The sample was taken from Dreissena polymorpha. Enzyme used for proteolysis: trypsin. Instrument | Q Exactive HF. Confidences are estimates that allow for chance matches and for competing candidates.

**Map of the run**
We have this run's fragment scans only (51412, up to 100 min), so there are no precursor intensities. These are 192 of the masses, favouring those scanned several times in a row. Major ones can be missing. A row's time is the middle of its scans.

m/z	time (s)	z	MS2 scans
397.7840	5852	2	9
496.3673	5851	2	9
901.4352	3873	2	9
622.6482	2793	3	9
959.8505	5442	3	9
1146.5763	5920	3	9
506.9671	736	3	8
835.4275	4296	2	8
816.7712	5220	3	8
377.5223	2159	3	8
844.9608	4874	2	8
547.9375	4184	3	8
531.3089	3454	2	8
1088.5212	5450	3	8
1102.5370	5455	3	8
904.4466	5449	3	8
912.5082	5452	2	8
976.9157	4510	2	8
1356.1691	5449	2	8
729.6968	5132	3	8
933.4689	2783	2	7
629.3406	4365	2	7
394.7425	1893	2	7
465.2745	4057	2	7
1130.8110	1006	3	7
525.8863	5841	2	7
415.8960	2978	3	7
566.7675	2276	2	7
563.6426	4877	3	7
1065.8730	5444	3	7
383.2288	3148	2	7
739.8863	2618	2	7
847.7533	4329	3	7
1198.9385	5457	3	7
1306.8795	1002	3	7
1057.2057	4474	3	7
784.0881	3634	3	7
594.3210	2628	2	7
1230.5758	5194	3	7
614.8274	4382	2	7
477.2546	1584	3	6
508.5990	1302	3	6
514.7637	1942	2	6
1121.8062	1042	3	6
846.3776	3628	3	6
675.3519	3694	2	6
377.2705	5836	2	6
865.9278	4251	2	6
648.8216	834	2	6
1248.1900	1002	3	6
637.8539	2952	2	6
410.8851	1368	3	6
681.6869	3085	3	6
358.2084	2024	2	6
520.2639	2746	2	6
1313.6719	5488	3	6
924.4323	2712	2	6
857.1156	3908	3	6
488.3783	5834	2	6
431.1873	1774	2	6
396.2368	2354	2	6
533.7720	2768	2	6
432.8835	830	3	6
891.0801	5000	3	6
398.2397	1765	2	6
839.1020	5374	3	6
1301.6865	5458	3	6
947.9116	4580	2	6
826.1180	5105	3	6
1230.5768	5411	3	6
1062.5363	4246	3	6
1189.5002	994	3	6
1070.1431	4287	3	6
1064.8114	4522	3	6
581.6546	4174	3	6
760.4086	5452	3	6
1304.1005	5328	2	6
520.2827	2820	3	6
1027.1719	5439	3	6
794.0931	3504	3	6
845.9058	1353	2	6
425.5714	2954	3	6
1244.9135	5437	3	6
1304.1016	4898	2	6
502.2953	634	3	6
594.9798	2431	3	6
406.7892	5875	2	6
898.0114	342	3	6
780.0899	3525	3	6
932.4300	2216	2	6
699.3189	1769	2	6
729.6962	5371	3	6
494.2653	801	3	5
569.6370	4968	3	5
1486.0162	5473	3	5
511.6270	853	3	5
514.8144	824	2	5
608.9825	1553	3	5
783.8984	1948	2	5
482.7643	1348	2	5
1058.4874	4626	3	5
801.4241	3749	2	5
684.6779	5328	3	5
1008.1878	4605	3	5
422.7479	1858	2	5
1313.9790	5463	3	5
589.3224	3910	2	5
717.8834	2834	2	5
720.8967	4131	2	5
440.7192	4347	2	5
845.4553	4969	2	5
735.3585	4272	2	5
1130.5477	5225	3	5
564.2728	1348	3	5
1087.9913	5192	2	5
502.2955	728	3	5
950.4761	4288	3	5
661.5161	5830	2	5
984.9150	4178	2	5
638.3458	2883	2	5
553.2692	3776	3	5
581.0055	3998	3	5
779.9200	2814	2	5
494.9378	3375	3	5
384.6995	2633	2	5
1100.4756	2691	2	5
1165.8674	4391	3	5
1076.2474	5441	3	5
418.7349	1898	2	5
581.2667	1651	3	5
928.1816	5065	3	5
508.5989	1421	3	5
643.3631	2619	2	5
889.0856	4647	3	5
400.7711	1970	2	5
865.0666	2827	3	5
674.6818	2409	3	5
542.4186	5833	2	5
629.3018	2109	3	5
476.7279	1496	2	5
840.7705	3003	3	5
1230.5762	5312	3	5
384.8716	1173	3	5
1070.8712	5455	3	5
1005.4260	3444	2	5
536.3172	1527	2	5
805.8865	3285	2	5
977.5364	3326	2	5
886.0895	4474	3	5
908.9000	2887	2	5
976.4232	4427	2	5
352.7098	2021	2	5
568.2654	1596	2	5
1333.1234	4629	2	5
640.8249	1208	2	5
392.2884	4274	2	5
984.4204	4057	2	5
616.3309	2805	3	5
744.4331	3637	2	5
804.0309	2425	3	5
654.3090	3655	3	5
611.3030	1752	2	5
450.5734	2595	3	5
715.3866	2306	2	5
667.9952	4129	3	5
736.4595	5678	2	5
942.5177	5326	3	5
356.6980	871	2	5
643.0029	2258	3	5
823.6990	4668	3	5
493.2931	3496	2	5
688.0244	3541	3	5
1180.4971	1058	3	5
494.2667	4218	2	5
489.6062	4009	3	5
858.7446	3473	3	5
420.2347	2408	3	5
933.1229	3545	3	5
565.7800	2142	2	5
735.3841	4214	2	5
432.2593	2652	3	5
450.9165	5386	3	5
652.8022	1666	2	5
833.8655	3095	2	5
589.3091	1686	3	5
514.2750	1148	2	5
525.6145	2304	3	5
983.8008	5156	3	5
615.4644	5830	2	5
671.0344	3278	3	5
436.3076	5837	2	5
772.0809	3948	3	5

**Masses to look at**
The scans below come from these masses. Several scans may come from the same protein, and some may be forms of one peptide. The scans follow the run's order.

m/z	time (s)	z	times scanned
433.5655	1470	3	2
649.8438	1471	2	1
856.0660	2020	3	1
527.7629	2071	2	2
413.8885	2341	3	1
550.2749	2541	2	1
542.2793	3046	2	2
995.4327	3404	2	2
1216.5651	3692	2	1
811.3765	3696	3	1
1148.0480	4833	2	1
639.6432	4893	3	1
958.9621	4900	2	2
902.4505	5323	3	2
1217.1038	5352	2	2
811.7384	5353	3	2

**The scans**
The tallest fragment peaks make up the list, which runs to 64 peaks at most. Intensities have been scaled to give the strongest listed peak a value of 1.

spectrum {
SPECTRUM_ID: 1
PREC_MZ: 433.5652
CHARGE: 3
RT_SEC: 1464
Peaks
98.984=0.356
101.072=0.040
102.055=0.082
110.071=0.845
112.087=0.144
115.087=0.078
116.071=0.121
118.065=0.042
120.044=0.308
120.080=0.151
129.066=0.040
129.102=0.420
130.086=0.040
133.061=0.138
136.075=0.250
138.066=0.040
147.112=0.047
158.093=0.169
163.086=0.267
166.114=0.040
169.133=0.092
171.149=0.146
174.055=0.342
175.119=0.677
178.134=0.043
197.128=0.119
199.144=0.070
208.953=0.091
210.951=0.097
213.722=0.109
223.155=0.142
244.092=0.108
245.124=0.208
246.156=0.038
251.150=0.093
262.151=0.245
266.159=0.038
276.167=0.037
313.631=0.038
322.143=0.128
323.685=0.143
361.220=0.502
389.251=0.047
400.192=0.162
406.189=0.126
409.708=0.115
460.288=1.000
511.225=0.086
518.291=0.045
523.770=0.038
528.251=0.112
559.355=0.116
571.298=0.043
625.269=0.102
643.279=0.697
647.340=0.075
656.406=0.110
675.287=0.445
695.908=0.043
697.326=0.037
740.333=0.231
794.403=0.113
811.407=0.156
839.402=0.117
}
Peptide candidates:
#1 DQARGDPVVVSR, 0.98
Protein: Transglutaminase-like domain-containing protein (DPMN_169876, A0A9D4DXB5)
Identified fragments: 101.07: imm Q, 112.09: imm R-NH3, 158.09: y1-NH3+, 169.13: internal PV-CO, 171.15: internal VV-CO, 175.12: y1+, 197.13: internal PV, 199.14: internal VV, 244.09: b2+, 245.12: y2-NH3+, 262.15: y2+, 313.63: b6-NH3++, 322.14: b6++, 361.22: y3+, 400.19: internal ARGD, 460.29: y4+, 511.23: b5-NH3+, 528.25: b5+, 559.36: y5+, 625.27: b6-H2O+, 643.28: b6+, 656.41: y6+, 740.33: b7+, 811.41: a8+, 839.40: b8+

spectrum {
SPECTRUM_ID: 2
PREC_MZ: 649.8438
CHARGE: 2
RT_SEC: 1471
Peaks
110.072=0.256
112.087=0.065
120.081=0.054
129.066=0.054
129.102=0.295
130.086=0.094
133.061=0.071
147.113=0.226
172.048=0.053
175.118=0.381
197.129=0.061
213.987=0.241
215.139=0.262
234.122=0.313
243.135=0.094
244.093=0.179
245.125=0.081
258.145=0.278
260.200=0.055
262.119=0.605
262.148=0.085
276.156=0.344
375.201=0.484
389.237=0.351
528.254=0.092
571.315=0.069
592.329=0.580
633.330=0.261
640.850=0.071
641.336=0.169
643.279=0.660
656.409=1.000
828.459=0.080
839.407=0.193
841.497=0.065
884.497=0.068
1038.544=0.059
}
Same neutral mass as scan 1, at another charge and at about the same time. Shared peaks include that scan's b2+, b5+, b6+, b8+, y1+, y2+ and y6+.
Peptide candidates:
#1 DQARGDPVVVSR, 0.99
Protein: Transglutaminase-like domain-containing protein (DPMN_169876, A0A9D4DXB5)
Identified fragments: 112.09: imm R-NH3, 175.12: y1+, 197.13: internal PV, 244.09: b2+, 245.13: y2-NH3+, 262.15: y2+, 528.25: b5+, 592.33: y11++, 641.34: precursor-NH3++, 643.28: b6+, 656.41: y6+, 828.46: y8+, 839.41: b8+

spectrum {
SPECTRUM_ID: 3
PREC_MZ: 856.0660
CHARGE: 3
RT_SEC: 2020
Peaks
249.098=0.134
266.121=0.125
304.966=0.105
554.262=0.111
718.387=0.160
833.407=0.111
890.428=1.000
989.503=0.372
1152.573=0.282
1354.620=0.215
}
Peptide candidates:
#1 HQGVMVGMGLKDC[Carbamidomethyl]YVGDEAQSKR isolated at M+1, 0.90
Protein: a variant or close relative of Actin (DPMN_090958, A0A9D4QYS5)
Identified fragments: 249.10: b2-NH3+, 266.12: b2+, 718.39: y6+, 833.41: y7+, 890.43: y8+, 989.50: y9+, 1152.57: y10+

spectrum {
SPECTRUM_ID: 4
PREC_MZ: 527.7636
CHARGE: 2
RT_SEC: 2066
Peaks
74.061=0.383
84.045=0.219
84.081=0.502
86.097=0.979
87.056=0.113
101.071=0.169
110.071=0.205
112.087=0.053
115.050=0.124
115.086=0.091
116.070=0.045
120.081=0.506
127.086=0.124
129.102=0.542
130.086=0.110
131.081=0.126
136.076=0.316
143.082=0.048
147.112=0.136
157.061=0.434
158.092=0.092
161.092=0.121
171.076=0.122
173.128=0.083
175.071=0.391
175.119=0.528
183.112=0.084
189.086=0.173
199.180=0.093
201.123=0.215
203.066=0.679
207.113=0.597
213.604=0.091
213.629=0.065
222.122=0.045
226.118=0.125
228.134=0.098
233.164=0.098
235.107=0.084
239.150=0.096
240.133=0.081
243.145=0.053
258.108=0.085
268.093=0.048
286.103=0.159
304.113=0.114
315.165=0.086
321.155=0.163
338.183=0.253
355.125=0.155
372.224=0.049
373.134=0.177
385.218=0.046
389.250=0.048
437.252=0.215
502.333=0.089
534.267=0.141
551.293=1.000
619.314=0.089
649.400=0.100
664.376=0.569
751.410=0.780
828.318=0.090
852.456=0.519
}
Peptide candidates:
#1 SDTSINVYR, 0.99
Protein: Transglutaminase-like domain-containing protein (DPMN_169876, A0A9D4DXB5)
Identified fragments: 74.06: imm T, 86.10: imm L/I, 87.06: imm N, 112.09: imm R-NH3, 136.08: imm Y, 158.09: y1-NH3+, 161.09: internal TS-CO, 171.08: internal TS-H2O, 173.13: internal SI-CO, 175.07: a2+, 175.12: y1+, 183.11: internal SI-H2O, 189.09: internal TS, 201.12: internal SI, 203.07: b2+, 228.13: internal IN, 286.10: b3-H2O+, 304.11: b3+, 315.17: internal SIN, 321.16: y2-NH3+, 338.18: y2+, 373.13: b4-H2O+, 437.25: y3+, 534.27: y4-NH3+, 551.29: y4+, 664.38: y5+, 751.41: y6+, 852.46: y7+

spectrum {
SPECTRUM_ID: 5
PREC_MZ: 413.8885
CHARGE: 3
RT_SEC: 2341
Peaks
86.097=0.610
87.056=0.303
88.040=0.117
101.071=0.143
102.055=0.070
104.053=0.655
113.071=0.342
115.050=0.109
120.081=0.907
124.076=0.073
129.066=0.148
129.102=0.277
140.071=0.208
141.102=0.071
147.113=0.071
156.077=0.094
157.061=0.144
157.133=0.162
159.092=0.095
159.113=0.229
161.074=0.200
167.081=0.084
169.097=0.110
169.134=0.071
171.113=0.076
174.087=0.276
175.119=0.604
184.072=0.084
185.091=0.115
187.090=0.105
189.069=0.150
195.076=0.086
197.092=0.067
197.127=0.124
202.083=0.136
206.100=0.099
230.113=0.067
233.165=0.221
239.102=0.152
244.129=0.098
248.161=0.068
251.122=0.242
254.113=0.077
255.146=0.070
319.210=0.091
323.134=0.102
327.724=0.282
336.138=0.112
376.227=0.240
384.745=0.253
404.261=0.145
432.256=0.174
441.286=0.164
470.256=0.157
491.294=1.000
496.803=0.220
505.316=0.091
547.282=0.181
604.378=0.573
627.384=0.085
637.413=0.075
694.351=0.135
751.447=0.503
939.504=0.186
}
Peptide candidates:
#1 NSVGMFISTKR, 0.99
Protein: Transglutaminase-like domain-containing protein (DPMN_169876, A0A9D4DXB5)
Identified fragments: 86.10: imm L/I, 87.06: a1+, 104.05: imm M, 120.08: imm F, 161.07: internal GM-CO, 174.09: a2+, 175.12: y1+, 184.07: b2-H2O+, 189.07: internal GM, 202.08: b2+, 244.13: internal SVG, 336.14: internal GMF, 376.23: y6++, 404.26: y3+, 470.26: y8++, 491.29: y4+, 604.38: y5+, 751.45: y6+, 939.50: y8+

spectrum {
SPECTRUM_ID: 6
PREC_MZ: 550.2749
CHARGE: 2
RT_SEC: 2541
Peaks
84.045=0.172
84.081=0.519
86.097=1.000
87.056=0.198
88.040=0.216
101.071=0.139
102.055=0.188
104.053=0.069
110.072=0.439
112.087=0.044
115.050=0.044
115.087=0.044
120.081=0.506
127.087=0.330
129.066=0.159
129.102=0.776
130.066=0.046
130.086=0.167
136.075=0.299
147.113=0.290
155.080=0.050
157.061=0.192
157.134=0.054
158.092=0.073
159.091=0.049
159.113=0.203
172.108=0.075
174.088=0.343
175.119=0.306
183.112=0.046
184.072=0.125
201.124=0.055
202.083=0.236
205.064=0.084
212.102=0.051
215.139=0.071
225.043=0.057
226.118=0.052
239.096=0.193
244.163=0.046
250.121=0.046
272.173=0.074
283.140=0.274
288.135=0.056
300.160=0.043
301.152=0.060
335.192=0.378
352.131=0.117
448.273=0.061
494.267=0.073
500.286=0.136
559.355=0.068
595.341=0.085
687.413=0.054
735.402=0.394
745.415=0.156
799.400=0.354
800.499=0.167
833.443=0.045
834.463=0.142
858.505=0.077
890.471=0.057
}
Peptide candidates:
#1 NSVGM[Oxidation]FISTK, 0.99
Protein: Transglutaminase-like domain-containing protein (DPMN_169876, A0A9D4DXB5)
Identified fragments: 84.08: imm K-NH3, 86.10: imm L/I, 87.06: a1+, 104.05: imm M, 120.08: imm F, 129.10: y1-H2O+, 130.09: y1-NH3+, 147.11: y1+, 174.09: a2+, 184.07: b2-H2O+, 202.08: b2+, 283.14: b3-H2O+, 301.15: b3+, 335.19: y3+, 352.13: internal GM[Oxidation]F, 448.27: y4+, 595.34: y5+, 735.40: y7-CH4SO+, 799.40: y7+

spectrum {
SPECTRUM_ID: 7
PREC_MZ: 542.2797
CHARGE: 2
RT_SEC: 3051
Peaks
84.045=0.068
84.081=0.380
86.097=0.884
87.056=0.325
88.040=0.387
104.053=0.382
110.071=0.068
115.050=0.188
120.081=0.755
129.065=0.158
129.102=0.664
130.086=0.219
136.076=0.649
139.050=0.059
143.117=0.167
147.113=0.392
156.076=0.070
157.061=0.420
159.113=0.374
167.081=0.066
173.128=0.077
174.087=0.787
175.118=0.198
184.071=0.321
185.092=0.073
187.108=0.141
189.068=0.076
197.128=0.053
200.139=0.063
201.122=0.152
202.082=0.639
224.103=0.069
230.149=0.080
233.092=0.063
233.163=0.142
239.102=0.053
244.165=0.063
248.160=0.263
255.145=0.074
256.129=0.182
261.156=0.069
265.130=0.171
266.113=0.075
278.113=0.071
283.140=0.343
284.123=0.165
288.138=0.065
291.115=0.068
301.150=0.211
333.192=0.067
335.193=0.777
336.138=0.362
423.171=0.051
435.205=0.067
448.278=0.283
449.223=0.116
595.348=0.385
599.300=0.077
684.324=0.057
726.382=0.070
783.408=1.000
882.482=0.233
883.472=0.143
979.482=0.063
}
Relative to scan 6, the neutral mass is about 15.99 Da lighter. Shared peaks include scan 6's b2+, b3+, y1+, y3+, y4+ and y5+. Shifted by that mass: scan 6's y7+ to 783.41.
Peptide candidates:
#1 NSVGMFISTK, 0.99
Protein: Transglutaminase-like domain-containing protein (DPMN_169876, A0A9D4DXB5)
Identified fragments: 84.08: imm K-NH3, 86.10: imm L/I, 87.06: a1+, 104.05: imm M, 120.08: imm F, 129.10: y1-H2O+, 130.09: y1-NH3+, 147.11: y1+, 159.11: internal SV-CO, 173.13: internal IS-CO, 174.09: a2+, 184.07: b2-H2O+, 187.11: internal SV, 189.07: internal GM, 201.12: internal IS, 202.08: b2+, 230.15: y2-H2O+, 248.16: y2+, 283.14: b3-H2O+, 284.12: b3-NH3+, 288.14: internal VGM, 301.15: b3+, 335.19: y3+, 336.14: internal GMF, 435.21: internal VGMF, 448.28: y4+, 449.22: internal GMFI, 595.35: y5+, 726.38: y6+, 783.41: y7+, 882.48: y8+

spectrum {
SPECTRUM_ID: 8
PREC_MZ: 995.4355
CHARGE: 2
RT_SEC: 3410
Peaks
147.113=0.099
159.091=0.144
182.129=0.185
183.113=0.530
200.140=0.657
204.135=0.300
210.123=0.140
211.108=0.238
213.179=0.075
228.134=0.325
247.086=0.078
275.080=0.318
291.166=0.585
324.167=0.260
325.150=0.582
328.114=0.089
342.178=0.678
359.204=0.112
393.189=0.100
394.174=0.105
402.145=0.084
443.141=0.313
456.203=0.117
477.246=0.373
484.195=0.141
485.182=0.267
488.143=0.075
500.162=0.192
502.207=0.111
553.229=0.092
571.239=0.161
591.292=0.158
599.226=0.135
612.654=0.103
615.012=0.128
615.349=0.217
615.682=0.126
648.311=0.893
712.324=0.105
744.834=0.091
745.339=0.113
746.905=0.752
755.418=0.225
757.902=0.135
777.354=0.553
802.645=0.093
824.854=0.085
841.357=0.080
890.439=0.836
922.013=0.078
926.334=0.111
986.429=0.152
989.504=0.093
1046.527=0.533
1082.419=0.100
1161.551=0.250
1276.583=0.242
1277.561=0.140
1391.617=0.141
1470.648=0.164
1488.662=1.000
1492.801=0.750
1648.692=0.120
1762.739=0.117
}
Peptide candidates:
#1 QVNC[Carbamidomethyl]PDDDGVLEGNWSGK, 0.99
Protein: Transglutaminase-like domain-containing protein (DPMN_169876, A0A9D4DXB5)
Identified fragments: 147.11: y1+, 159.09: imm W, 200.14: a2+, 204.14: y2+, 210.12: b2-H2O+, 211.11: b2-NH3+, 228.13: b2+, 247.09: internal NC[Carbamidomethyl]-CO, 275.08: internal NC[Carbamidomethyl], 291.17: y3+, 324.17: b3-H2O+, 325.15: b3-NH3+, 328.11: internal PDD, 342.18: b3+, 443.14: internal PDDD, 477.25: y4+, 484.20: b4-H2O+, 485.18: b4-NH3+, 488.14: internal C[Carbamidomethyl]PDD, 500.16: internal PDDDG, 502.21: b4+, 591.29: y5+, 648.31: y6+, 744.83: y14++, 745.34: y14++ M+1, 777.35: y7+, 824.85: y15++, 890.44: y8+, 926.33: b8-H2O+, 986.43: precursor-H2O++, 989.50: y9+, 1046.53: y10+, 1082.42: b10-H2O+, 1161.55: y11+, 1276.58: y12+, 1391.62: y13+, 1470.65: y14-H2O+, 1488.66: y14+, 1648.69: y15+, 1762.74: y16+

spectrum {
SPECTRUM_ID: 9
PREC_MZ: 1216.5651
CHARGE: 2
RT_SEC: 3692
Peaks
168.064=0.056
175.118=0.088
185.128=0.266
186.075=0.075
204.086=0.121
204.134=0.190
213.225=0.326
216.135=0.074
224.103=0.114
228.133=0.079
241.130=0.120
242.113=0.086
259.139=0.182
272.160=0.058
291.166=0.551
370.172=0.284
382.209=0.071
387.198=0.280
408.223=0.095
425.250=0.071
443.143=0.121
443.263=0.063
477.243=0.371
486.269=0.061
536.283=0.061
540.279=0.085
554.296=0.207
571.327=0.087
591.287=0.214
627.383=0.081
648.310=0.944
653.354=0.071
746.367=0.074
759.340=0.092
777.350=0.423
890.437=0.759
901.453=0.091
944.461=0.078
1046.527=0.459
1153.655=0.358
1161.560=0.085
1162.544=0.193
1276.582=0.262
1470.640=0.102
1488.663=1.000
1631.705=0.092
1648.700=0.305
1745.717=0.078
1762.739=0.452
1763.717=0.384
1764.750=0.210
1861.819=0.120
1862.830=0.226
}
Relative to scan 8, this peptide measures about 442.26 Da heavier. Recurring here: that scan's y7+, y8+, y10+, y11+, y12+, y14+, y15+ and y16+. Shifted by that mass: scan 8's b4+ to 944.46 (b8+ here).
Peptide candidates:
#1 AISK[Carbamyl]QVNC[Carbamidomethyl]PDDDGVLEGNWSGK, 0.90
Protein: Transglutaminase-like domain-containing protein (DPMN_169876, A0A9D4DXB5)
Identified fragments: 185.13: b2+, 204.13: y2+, 228.13: internal QV, 241.13: internal SK[Carbamyl]-H2O, 259.14: internal SK[Carbamyl], 272.16: b3+, 291.17: y3+, 387.20: internal SK[Carbamyl]Q, 425.25: b4-H2O+, 443.14: internal PDDD, 443.26: b4+, 477.24: y4+, 486.27: internal SK[Carbamyl]QV, 554.30: b5-NH3+, 571.33: b5+, 591.29: y5+, 648.31: y6+, 653.35: b6-NH3+, 759.34: y7-H2O+, 777.35: y7+, 890.44: y8+, 944.46: b8+, 1046.53: y10+, 1161.56: y11+, 1276.58: y12+, 1470.64: y14-H2O+, 1488.66: y14+, 1648.70: y15+, 1745.72: y16-NH3+, 1762.74: y16+, 1861.82: y17+, 1862.83: y17+ M+1

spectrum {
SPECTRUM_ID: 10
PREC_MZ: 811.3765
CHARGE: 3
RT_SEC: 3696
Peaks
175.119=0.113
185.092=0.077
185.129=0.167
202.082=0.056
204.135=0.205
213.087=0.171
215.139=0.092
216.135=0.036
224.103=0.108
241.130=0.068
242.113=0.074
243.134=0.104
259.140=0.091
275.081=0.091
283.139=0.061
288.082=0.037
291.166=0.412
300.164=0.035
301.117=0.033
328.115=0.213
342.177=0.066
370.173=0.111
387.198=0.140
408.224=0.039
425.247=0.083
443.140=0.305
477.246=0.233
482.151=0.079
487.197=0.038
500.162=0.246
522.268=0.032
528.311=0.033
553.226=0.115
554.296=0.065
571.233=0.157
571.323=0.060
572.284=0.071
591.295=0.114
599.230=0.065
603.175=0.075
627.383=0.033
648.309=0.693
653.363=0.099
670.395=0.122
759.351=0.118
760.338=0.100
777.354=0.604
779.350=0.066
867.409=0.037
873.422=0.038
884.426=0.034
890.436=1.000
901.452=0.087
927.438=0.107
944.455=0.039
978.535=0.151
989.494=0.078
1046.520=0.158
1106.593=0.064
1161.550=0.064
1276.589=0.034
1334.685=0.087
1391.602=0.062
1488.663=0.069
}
Same neutral mass as scan 9, in a different charge state and at about the same time. Shared peaks include scan 9's y5+, y6+, y7+, y8+, y10+, y11+, y12+ and y14+.
Peptide candidates:
#1 AISK[Carbamyl]QVNC[Carbamidomethyl]PDDDGVLEGNWSGK, 0.90
Protein: Transglutaminase-like domain-containing protein (DPMN_169876, A0A9D4DXB5)
Identified fragments: 185.09: internal PD-CO, 185.13: b2+, 204.14: y2+, 213.09: internal PD, 215.14: internal LE-CO, 241.13: internal SK[Carbamyl]-H2O, 243.13: internal LE, 259.14: internal SK[Carbamyl], 275.08: internal NC[Carbamidomethyl], 288.08: internal DDG, 291.17: y3+, 300.16: internal K[Carbamyl]Q, 301.12: internal EGN, 328.12: internal PDD, 342.18: internal QVN, 387.20: internal SK[Carbamyl]Q, 425.25: b4-H2O+, 443.14: internal PDDD, 477.25: y4+, 487.20: internal EGNW, 500.16: internal PDDDG, 554.30: b5-NH3+, 571.32: b5+, 572.28: y11-H2O++, 591.30: y5+, 599.23: internal PDDDGV, 648.31: y6+, 653.36: b6-NH3+, 670.40: b6+, 759.35: y7-H2O+, 760.34: y7-NH3+, 777.35: y7+, 873.42: y8-NH3+, 890.44: y8+, 927.44: b8-NH3+, 944.46: b8+, 989.49: y9+, 1046.52: y10+, 1161.55: y11+, 1276.59: y12+, 1391.60: y13+, 1488.66: y14+

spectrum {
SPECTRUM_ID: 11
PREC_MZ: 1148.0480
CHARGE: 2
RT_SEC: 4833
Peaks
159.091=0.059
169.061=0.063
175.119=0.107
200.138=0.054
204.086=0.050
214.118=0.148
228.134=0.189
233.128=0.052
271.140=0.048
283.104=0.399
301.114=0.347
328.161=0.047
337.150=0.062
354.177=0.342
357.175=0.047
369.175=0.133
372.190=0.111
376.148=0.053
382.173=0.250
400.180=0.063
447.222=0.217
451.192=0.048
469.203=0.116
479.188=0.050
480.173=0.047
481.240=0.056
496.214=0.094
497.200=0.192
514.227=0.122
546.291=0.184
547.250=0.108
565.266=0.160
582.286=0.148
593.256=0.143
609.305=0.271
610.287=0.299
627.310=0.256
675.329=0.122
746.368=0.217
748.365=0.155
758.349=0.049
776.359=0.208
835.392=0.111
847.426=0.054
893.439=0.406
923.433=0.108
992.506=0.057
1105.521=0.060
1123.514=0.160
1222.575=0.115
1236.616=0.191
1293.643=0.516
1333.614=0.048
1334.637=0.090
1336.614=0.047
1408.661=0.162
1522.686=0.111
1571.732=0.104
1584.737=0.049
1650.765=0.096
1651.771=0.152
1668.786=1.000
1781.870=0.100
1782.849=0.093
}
Peptide candidates:
#1 EGNVNLPYDGPFVFAEVNADK, 0.99
Protein: Transglutaminase-like domain-containing protein (DPMN_169876, A0A9D4DXB5)
Identified fragments: 169.06: b2-H2O+, 200.14: internal NL-CO, 214.12: internal NV, 228.13: internal NL, 271.14: internal GNV, 283.10: b3-H2O+, 301.11: b3+, 328.16: internal NVN, 372.19: a4+, 376.15: internal PYD, 382.17: b4-H2O+, 400.18: b4+, 447.22: y4+, 496.21: b5-H2O+, 497.20: b5-NH3+, 514.23: b5+, 546.29: y5+, 609.31: b6-H2O+, 610.29: b6-NH3+, 627.31: b6+, 675.33: y6+, 746.37: y7+, 893.44: y8+, 992.51: y9+, 1236.62: y11+, 1293.64: y12+, 1408.66: y13+, 1571.73: y14+, 1650.77: y15-H2O+, 1651.77: y15-NH3+, 1668.79: y15+, 1781.87: y16+

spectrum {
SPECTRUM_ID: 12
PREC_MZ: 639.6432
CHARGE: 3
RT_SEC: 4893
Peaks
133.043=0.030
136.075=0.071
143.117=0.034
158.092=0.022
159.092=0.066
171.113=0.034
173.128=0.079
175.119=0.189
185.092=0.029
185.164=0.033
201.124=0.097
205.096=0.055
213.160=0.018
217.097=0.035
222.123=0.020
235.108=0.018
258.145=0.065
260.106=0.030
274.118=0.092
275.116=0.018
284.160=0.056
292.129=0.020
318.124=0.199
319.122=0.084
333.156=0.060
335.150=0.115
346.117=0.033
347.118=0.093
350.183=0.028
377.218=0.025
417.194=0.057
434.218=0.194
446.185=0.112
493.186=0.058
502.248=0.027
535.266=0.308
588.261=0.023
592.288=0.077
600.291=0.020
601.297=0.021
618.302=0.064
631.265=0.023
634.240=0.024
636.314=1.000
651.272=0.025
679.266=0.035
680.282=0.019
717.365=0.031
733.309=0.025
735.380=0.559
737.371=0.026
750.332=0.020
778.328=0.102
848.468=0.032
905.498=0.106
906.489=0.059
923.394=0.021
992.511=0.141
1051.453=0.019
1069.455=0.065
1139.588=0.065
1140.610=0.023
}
Peptide candidates:
#1 FGQC[Carbamidomethyl]WVFSGLVTTVC[Carbamidomethyl]R, 0.99
Protein: Transglutaminase-like domain-containing protein (DPMN_169876, A0A9D4DXB5)
Identified fragments: 133.04: imm C(cam), 143.12: internal GL-CO, 158.09: y1-NH3+, 159.09: imm W, 171.11: internal GL, 173.13: internal VT-CO, 175.12: y1+, 185.16: internal LV-CO, 201.12: internal VT, 205.10: b2+, 213.16: internal LV, 217.10: internal FS-H2O, 235.11: internal FS, 258.15: internal SGL, 260.11: internal VC[Carbamidomethyl], 274.12: internal FSG-H2O, 292.13: internal FSG, 318.12: y2-NH3+, 319.12: internal C[Carbamidomethyl]W-CO, 333.16: b3+, 335.15: y2+, 346.12: internal GQC[Carbamidomethyl], 347.12: internal C[Carbamidomethyl]W, 417.19: y3-NH3+, 434.22: y3+, 446.19: internal C[Carbamidomethyl]WV, 493.19: b4+, 535.27: y4+, 618.30: y5-H2O+, 636.31: y5+, 651.27: a5+, 679.27: b5+, 717.37: y6-H2O+, 735.38: y6+, 778.33: b6+, 848.47: y7+, 992.51: y9+, 1051.45: b9-H2O+, 1069.46: b9+, 1139.59: y10+

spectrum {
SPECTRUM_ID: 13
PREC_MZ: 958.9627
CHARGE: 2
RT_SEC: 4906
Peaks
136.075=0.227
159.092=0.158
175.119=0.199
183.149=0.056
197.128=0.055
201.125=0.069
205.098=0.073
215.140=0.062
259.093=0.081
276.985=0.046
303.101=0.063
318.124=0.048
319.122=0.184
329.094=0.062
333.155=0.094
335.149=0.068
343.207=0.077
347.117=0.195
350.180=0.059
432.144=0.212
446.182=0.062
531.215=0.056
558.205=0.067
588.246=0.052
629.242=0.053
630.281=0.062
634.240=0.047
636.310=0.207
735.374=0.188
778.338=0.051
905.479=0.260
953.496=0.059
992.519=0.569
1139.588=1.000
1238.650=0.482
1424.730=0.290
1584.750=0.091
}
The same neutral mass as scan 12, at another charge and at about the same time. Shared peaks include scan 12's b3+, b6+, y1+, y2+, y5+, y6+, y9+ and y10+.
Peptide candidates:
#1 FGQC[Carbamidomethyl]WVFSGLVTTVC[Carbamidomethyl]R, 0.99
Protein: Transglutaminase-like domain-containing protein (DPMN_169876, A0A9D4DXB5)
Identified fragments: 159.09: imm W, 175.12: y1+, 201.13: internal VT, 205.10: b2+, 318.12: y2-NH3+, 319.12: internal C[Carbamidomethyl]W-CO, 333.16: b3+, 335.15: y2+, 347.12: internal C[Carbamidomethyl]W, 446.18: internal C[Carbamidomethyl]WV, 636.31: y5+, 735.37: y6+, 778.34: b6+, 905.48: y8+, 992.52: y9+, 1139.59: y10+, 1238.65: y11+, 1424.73: y12+, 1584.75: y13+

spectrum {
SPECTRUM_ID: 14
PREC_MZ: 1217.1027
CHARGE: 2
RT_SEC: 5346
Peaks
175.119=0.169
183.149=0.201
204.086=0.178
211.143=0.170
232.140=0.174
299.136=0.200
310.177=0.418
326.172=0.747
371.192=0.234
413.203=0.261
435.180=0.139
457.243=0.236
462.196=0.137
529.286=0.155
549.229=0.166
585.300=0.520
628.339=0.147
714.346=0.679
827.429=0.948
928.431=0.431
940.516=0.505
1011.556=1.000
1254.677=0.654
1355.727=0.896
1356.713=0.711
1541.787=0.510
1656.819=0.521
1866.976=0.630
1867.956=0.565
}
Peptide candidates:
#1 YTGGTSPLDWTGSVAILEQFYK, 0.99
Protein: Transglutaminase-like domain-containing protein (DPMN_169876, A0A9D4DXB5)
Identified fragments: 183.15: internal PL-CO, 211.14: internal PL, 310.18: y2+, 326.17: internal PLD, 371.19: internal LEQ, 413.20: internal SPLD, 457.24: y3+, 462.20: b5-H2O+, 549.23: b6-H2O+, 585.30: y4+, 714.35: y5+, 827.43: y6+, 940.52: y7+, 1011.56: y8+, 1254.68: y11+, 1355.73: y12+, 1541.79: y13+, 1656.82: y14+, 1866.98: y16+

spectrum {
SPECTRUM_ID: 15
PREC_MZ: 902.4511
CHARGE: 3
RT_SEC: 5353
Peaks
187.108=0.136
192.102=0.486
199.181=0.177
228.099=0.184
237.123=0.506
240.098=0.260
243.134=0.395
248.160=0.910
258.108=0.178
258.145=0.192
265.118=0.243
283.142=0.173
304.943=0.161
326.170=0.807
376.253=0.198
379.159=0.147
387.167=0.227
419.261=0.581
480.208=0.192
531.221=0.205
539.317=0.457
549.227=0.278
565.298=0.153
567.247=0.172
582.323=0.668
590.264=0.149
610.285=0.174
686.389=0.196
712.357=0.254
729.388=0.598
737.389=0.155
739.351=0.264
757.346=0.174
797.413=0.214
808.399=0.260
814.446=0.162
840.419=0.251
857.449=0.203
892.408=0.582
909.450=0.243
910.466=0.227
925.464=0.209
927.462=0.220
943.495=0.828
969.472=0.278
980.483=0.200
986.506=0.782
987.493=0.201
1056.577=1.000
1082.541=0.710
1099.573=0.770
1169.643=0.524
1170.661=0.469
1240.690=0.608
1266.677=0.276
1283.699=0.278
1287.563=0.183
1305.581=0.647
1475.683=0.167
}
Compared with scan 14, the neutral mass is about 272.14 Da heavier. Moved by the same mass: that scan's y2+ to 582.32 (y4+ here), y3+ to 729.39 (y5+ here), y4+ to 857.45 (y6+ here), y5+ to 986.51 (y7+ here), y6+ to 1099.57 (y8+ here).
Peptide candidates:
#1 YTGGTSPLDWTGSVAILEQFYK[Carbamyl]TK, 0.90
Protein: Transglutaminase-like domain-containing protein (DPMN_169876, A0A9D4DXB5)
Identified fragments: 187.11: internal SV, 237.12: a2+, 240.10: internal EQ-H2O, 243.13: internal LE, 248.16: y2+, 258.11: internal EQ, 258.15: internal SVA, 265.12: b2+, 326.17: internal PLD, 379.16: b4+, 419.26: y3+, 480.21: b5+, 549.23: b6-H2O+, 565.30: y4-NH3+, 567.25: b6+, 582.32: y4+, 712.36: y5-NH3+, 729.39: y5+, 814.45: y14++, 840.42: y6-NH3+, 857.45: y6+, 892.41: b9+, 969.47: y7-NH3+, 986.51: y7+, 1082.54: y8-NH3+, 1099.57: y8+, 1266.68: y10-NH3+, 1283.70: y10+, 1305.58: b13-H2O+, 1475.68: b15-H2O+

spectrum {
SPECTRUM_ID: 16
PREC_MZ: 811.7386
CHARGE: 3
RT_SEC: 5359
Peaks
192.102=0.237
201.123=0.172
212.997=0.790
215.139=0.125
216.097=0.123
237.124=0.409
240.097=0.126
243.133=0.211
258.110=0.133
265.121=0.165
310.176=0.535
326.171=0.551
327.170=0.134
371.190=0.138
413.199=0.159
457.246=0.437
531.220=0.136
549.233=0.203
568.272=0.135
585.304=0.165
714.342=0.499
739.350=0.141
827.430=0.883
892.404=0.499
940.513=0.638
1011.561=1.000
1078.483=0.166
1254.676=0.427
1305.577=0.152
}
The same neutral mass as scan 14, in a different charge state and at about the same time. The peaks in common include that scan's y2+, y3+, y4+, y5+, y6+, y7+, y8+ and y11+.
Peptide candidates:
#1 YTGGTSPLDWTGSVAILEQFYK, 0.99
Protein: Transglutaminase-like domain-containing protein (DPMN_169876, A0A9D4DXB5)
Identified fragments: 215.14: internal LE-CO, 216.10: internal TGG, 237.12: a2+, 240.10: internal EQ-H2O, 243.13: internal LE, 258.11: internal EQ, 265.12: b2+, 310.18: y2+, 326.17: internal PLD, 371.19: internal LEQ, 457.25: y3+, 549.23: b6-H2O+, 568.27: y4-NH3+, 585.30: y4+, 714.34: y5+, 827.43: y6+, 892.40: b9+, 940.51: y7+, 1011.56: y8+, 1078.48: b10+, 1254.68: y11+, 1305.58: b13-H2O+

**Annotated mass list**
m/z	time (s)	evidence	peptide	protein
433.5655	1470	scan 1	DQARGDPVVVSR	Transglutaminase-like domain-containing protein (A0A9D4DXB5)
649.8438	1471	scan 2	DQARGDPVVVSR	Transglutaminase-like domain-containing protein (A0A9D4DXB5)
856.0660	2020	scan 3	HQGVMVGMGLKDC[Carbamidomethyl]YVGDEAQSKR isolated at M+1	a variant or close relative of Actin (A0A9D4QYS5)
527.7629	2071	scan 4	SDTSINVYR	Transglutaminase-like domain-containing protein (A0A9D4DXB5)
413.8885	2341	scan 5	NSVGMFISTKR	Transglutaminase-like domain-containing protein (A0A9D4DXB5)
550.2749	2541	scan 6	NSVGM[Oxidation]FISTK	Transglutaminase-like domain-containing protein (A0A9D4DXB5)
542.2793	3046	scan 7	NSVGMFISTK	Transglutaminase-like domain-containing protein (A0A9D4DXB5)
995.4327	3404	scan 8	QVNC[Carbamidomethyl]PDDDGVLEGNWSGK	Transglutaminase-like domain-containing protein (A0A9D4DXB5)
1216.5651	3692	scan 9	AISK[Carbamyl]QVNC[Carbamidomethyl]PDDDGVLEGNWSGK	Transglutaminase-like domain-containing protein (A0A9D4DXB5)
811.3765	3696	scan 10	AISK[Carbamyl]QVNC[Carbamidomethyl]PDDDGVLEGNWSGK	Transglutaminase-like domain-containing protein (A0A9D4DXB5)
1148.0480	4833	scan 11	EGNVNLPYDGPFVFAEVNADK	Transglutaminase-like domain-containing protein (A0A9D4DXB5)
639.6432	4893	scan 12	FGQC[Carbamidomethyl]WVFSGLVTTVC[Carbamidomethyl]R	Transglutaminase-like domain-containing protein (A0A9D4DXB5)
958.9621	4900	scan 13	FGQC[Carbamidomethyl]WVFSGLVTTVC[Carbamidomethyl]R	Transglutaminase-like domain-containing protein (A0A9D4DXB5)
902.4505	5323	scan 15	YTGGTSPLDWTGSVAILEQFYK[Carbamyl]TK	Transglutaminase-like domain-containing protein (A0A9D4DXB5)
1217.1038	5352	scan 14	YTGGTSPLDWTGSVAILEQFYK	Transglutaminase-like domain-containing protein (A0A9D4DXB5)
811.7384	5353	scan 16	YTGGTSPLDWTGSVAILEQFYK	Transglutaminase-like domain-containing protein (A0A9D4DXB5)

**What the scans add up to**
- Scans 1, 2, 4, 5, 6, 7, 8, 9, 10, 11, 12, 13, 14, 15 and 16: 10 peptides of Transglutaminase-like domain-containing protein (DPMN_169876, A0A9D4DXB5). These scans cover residues 202-210, 285-342, 347-362, 455-475 and 494-504 of its 771 residues.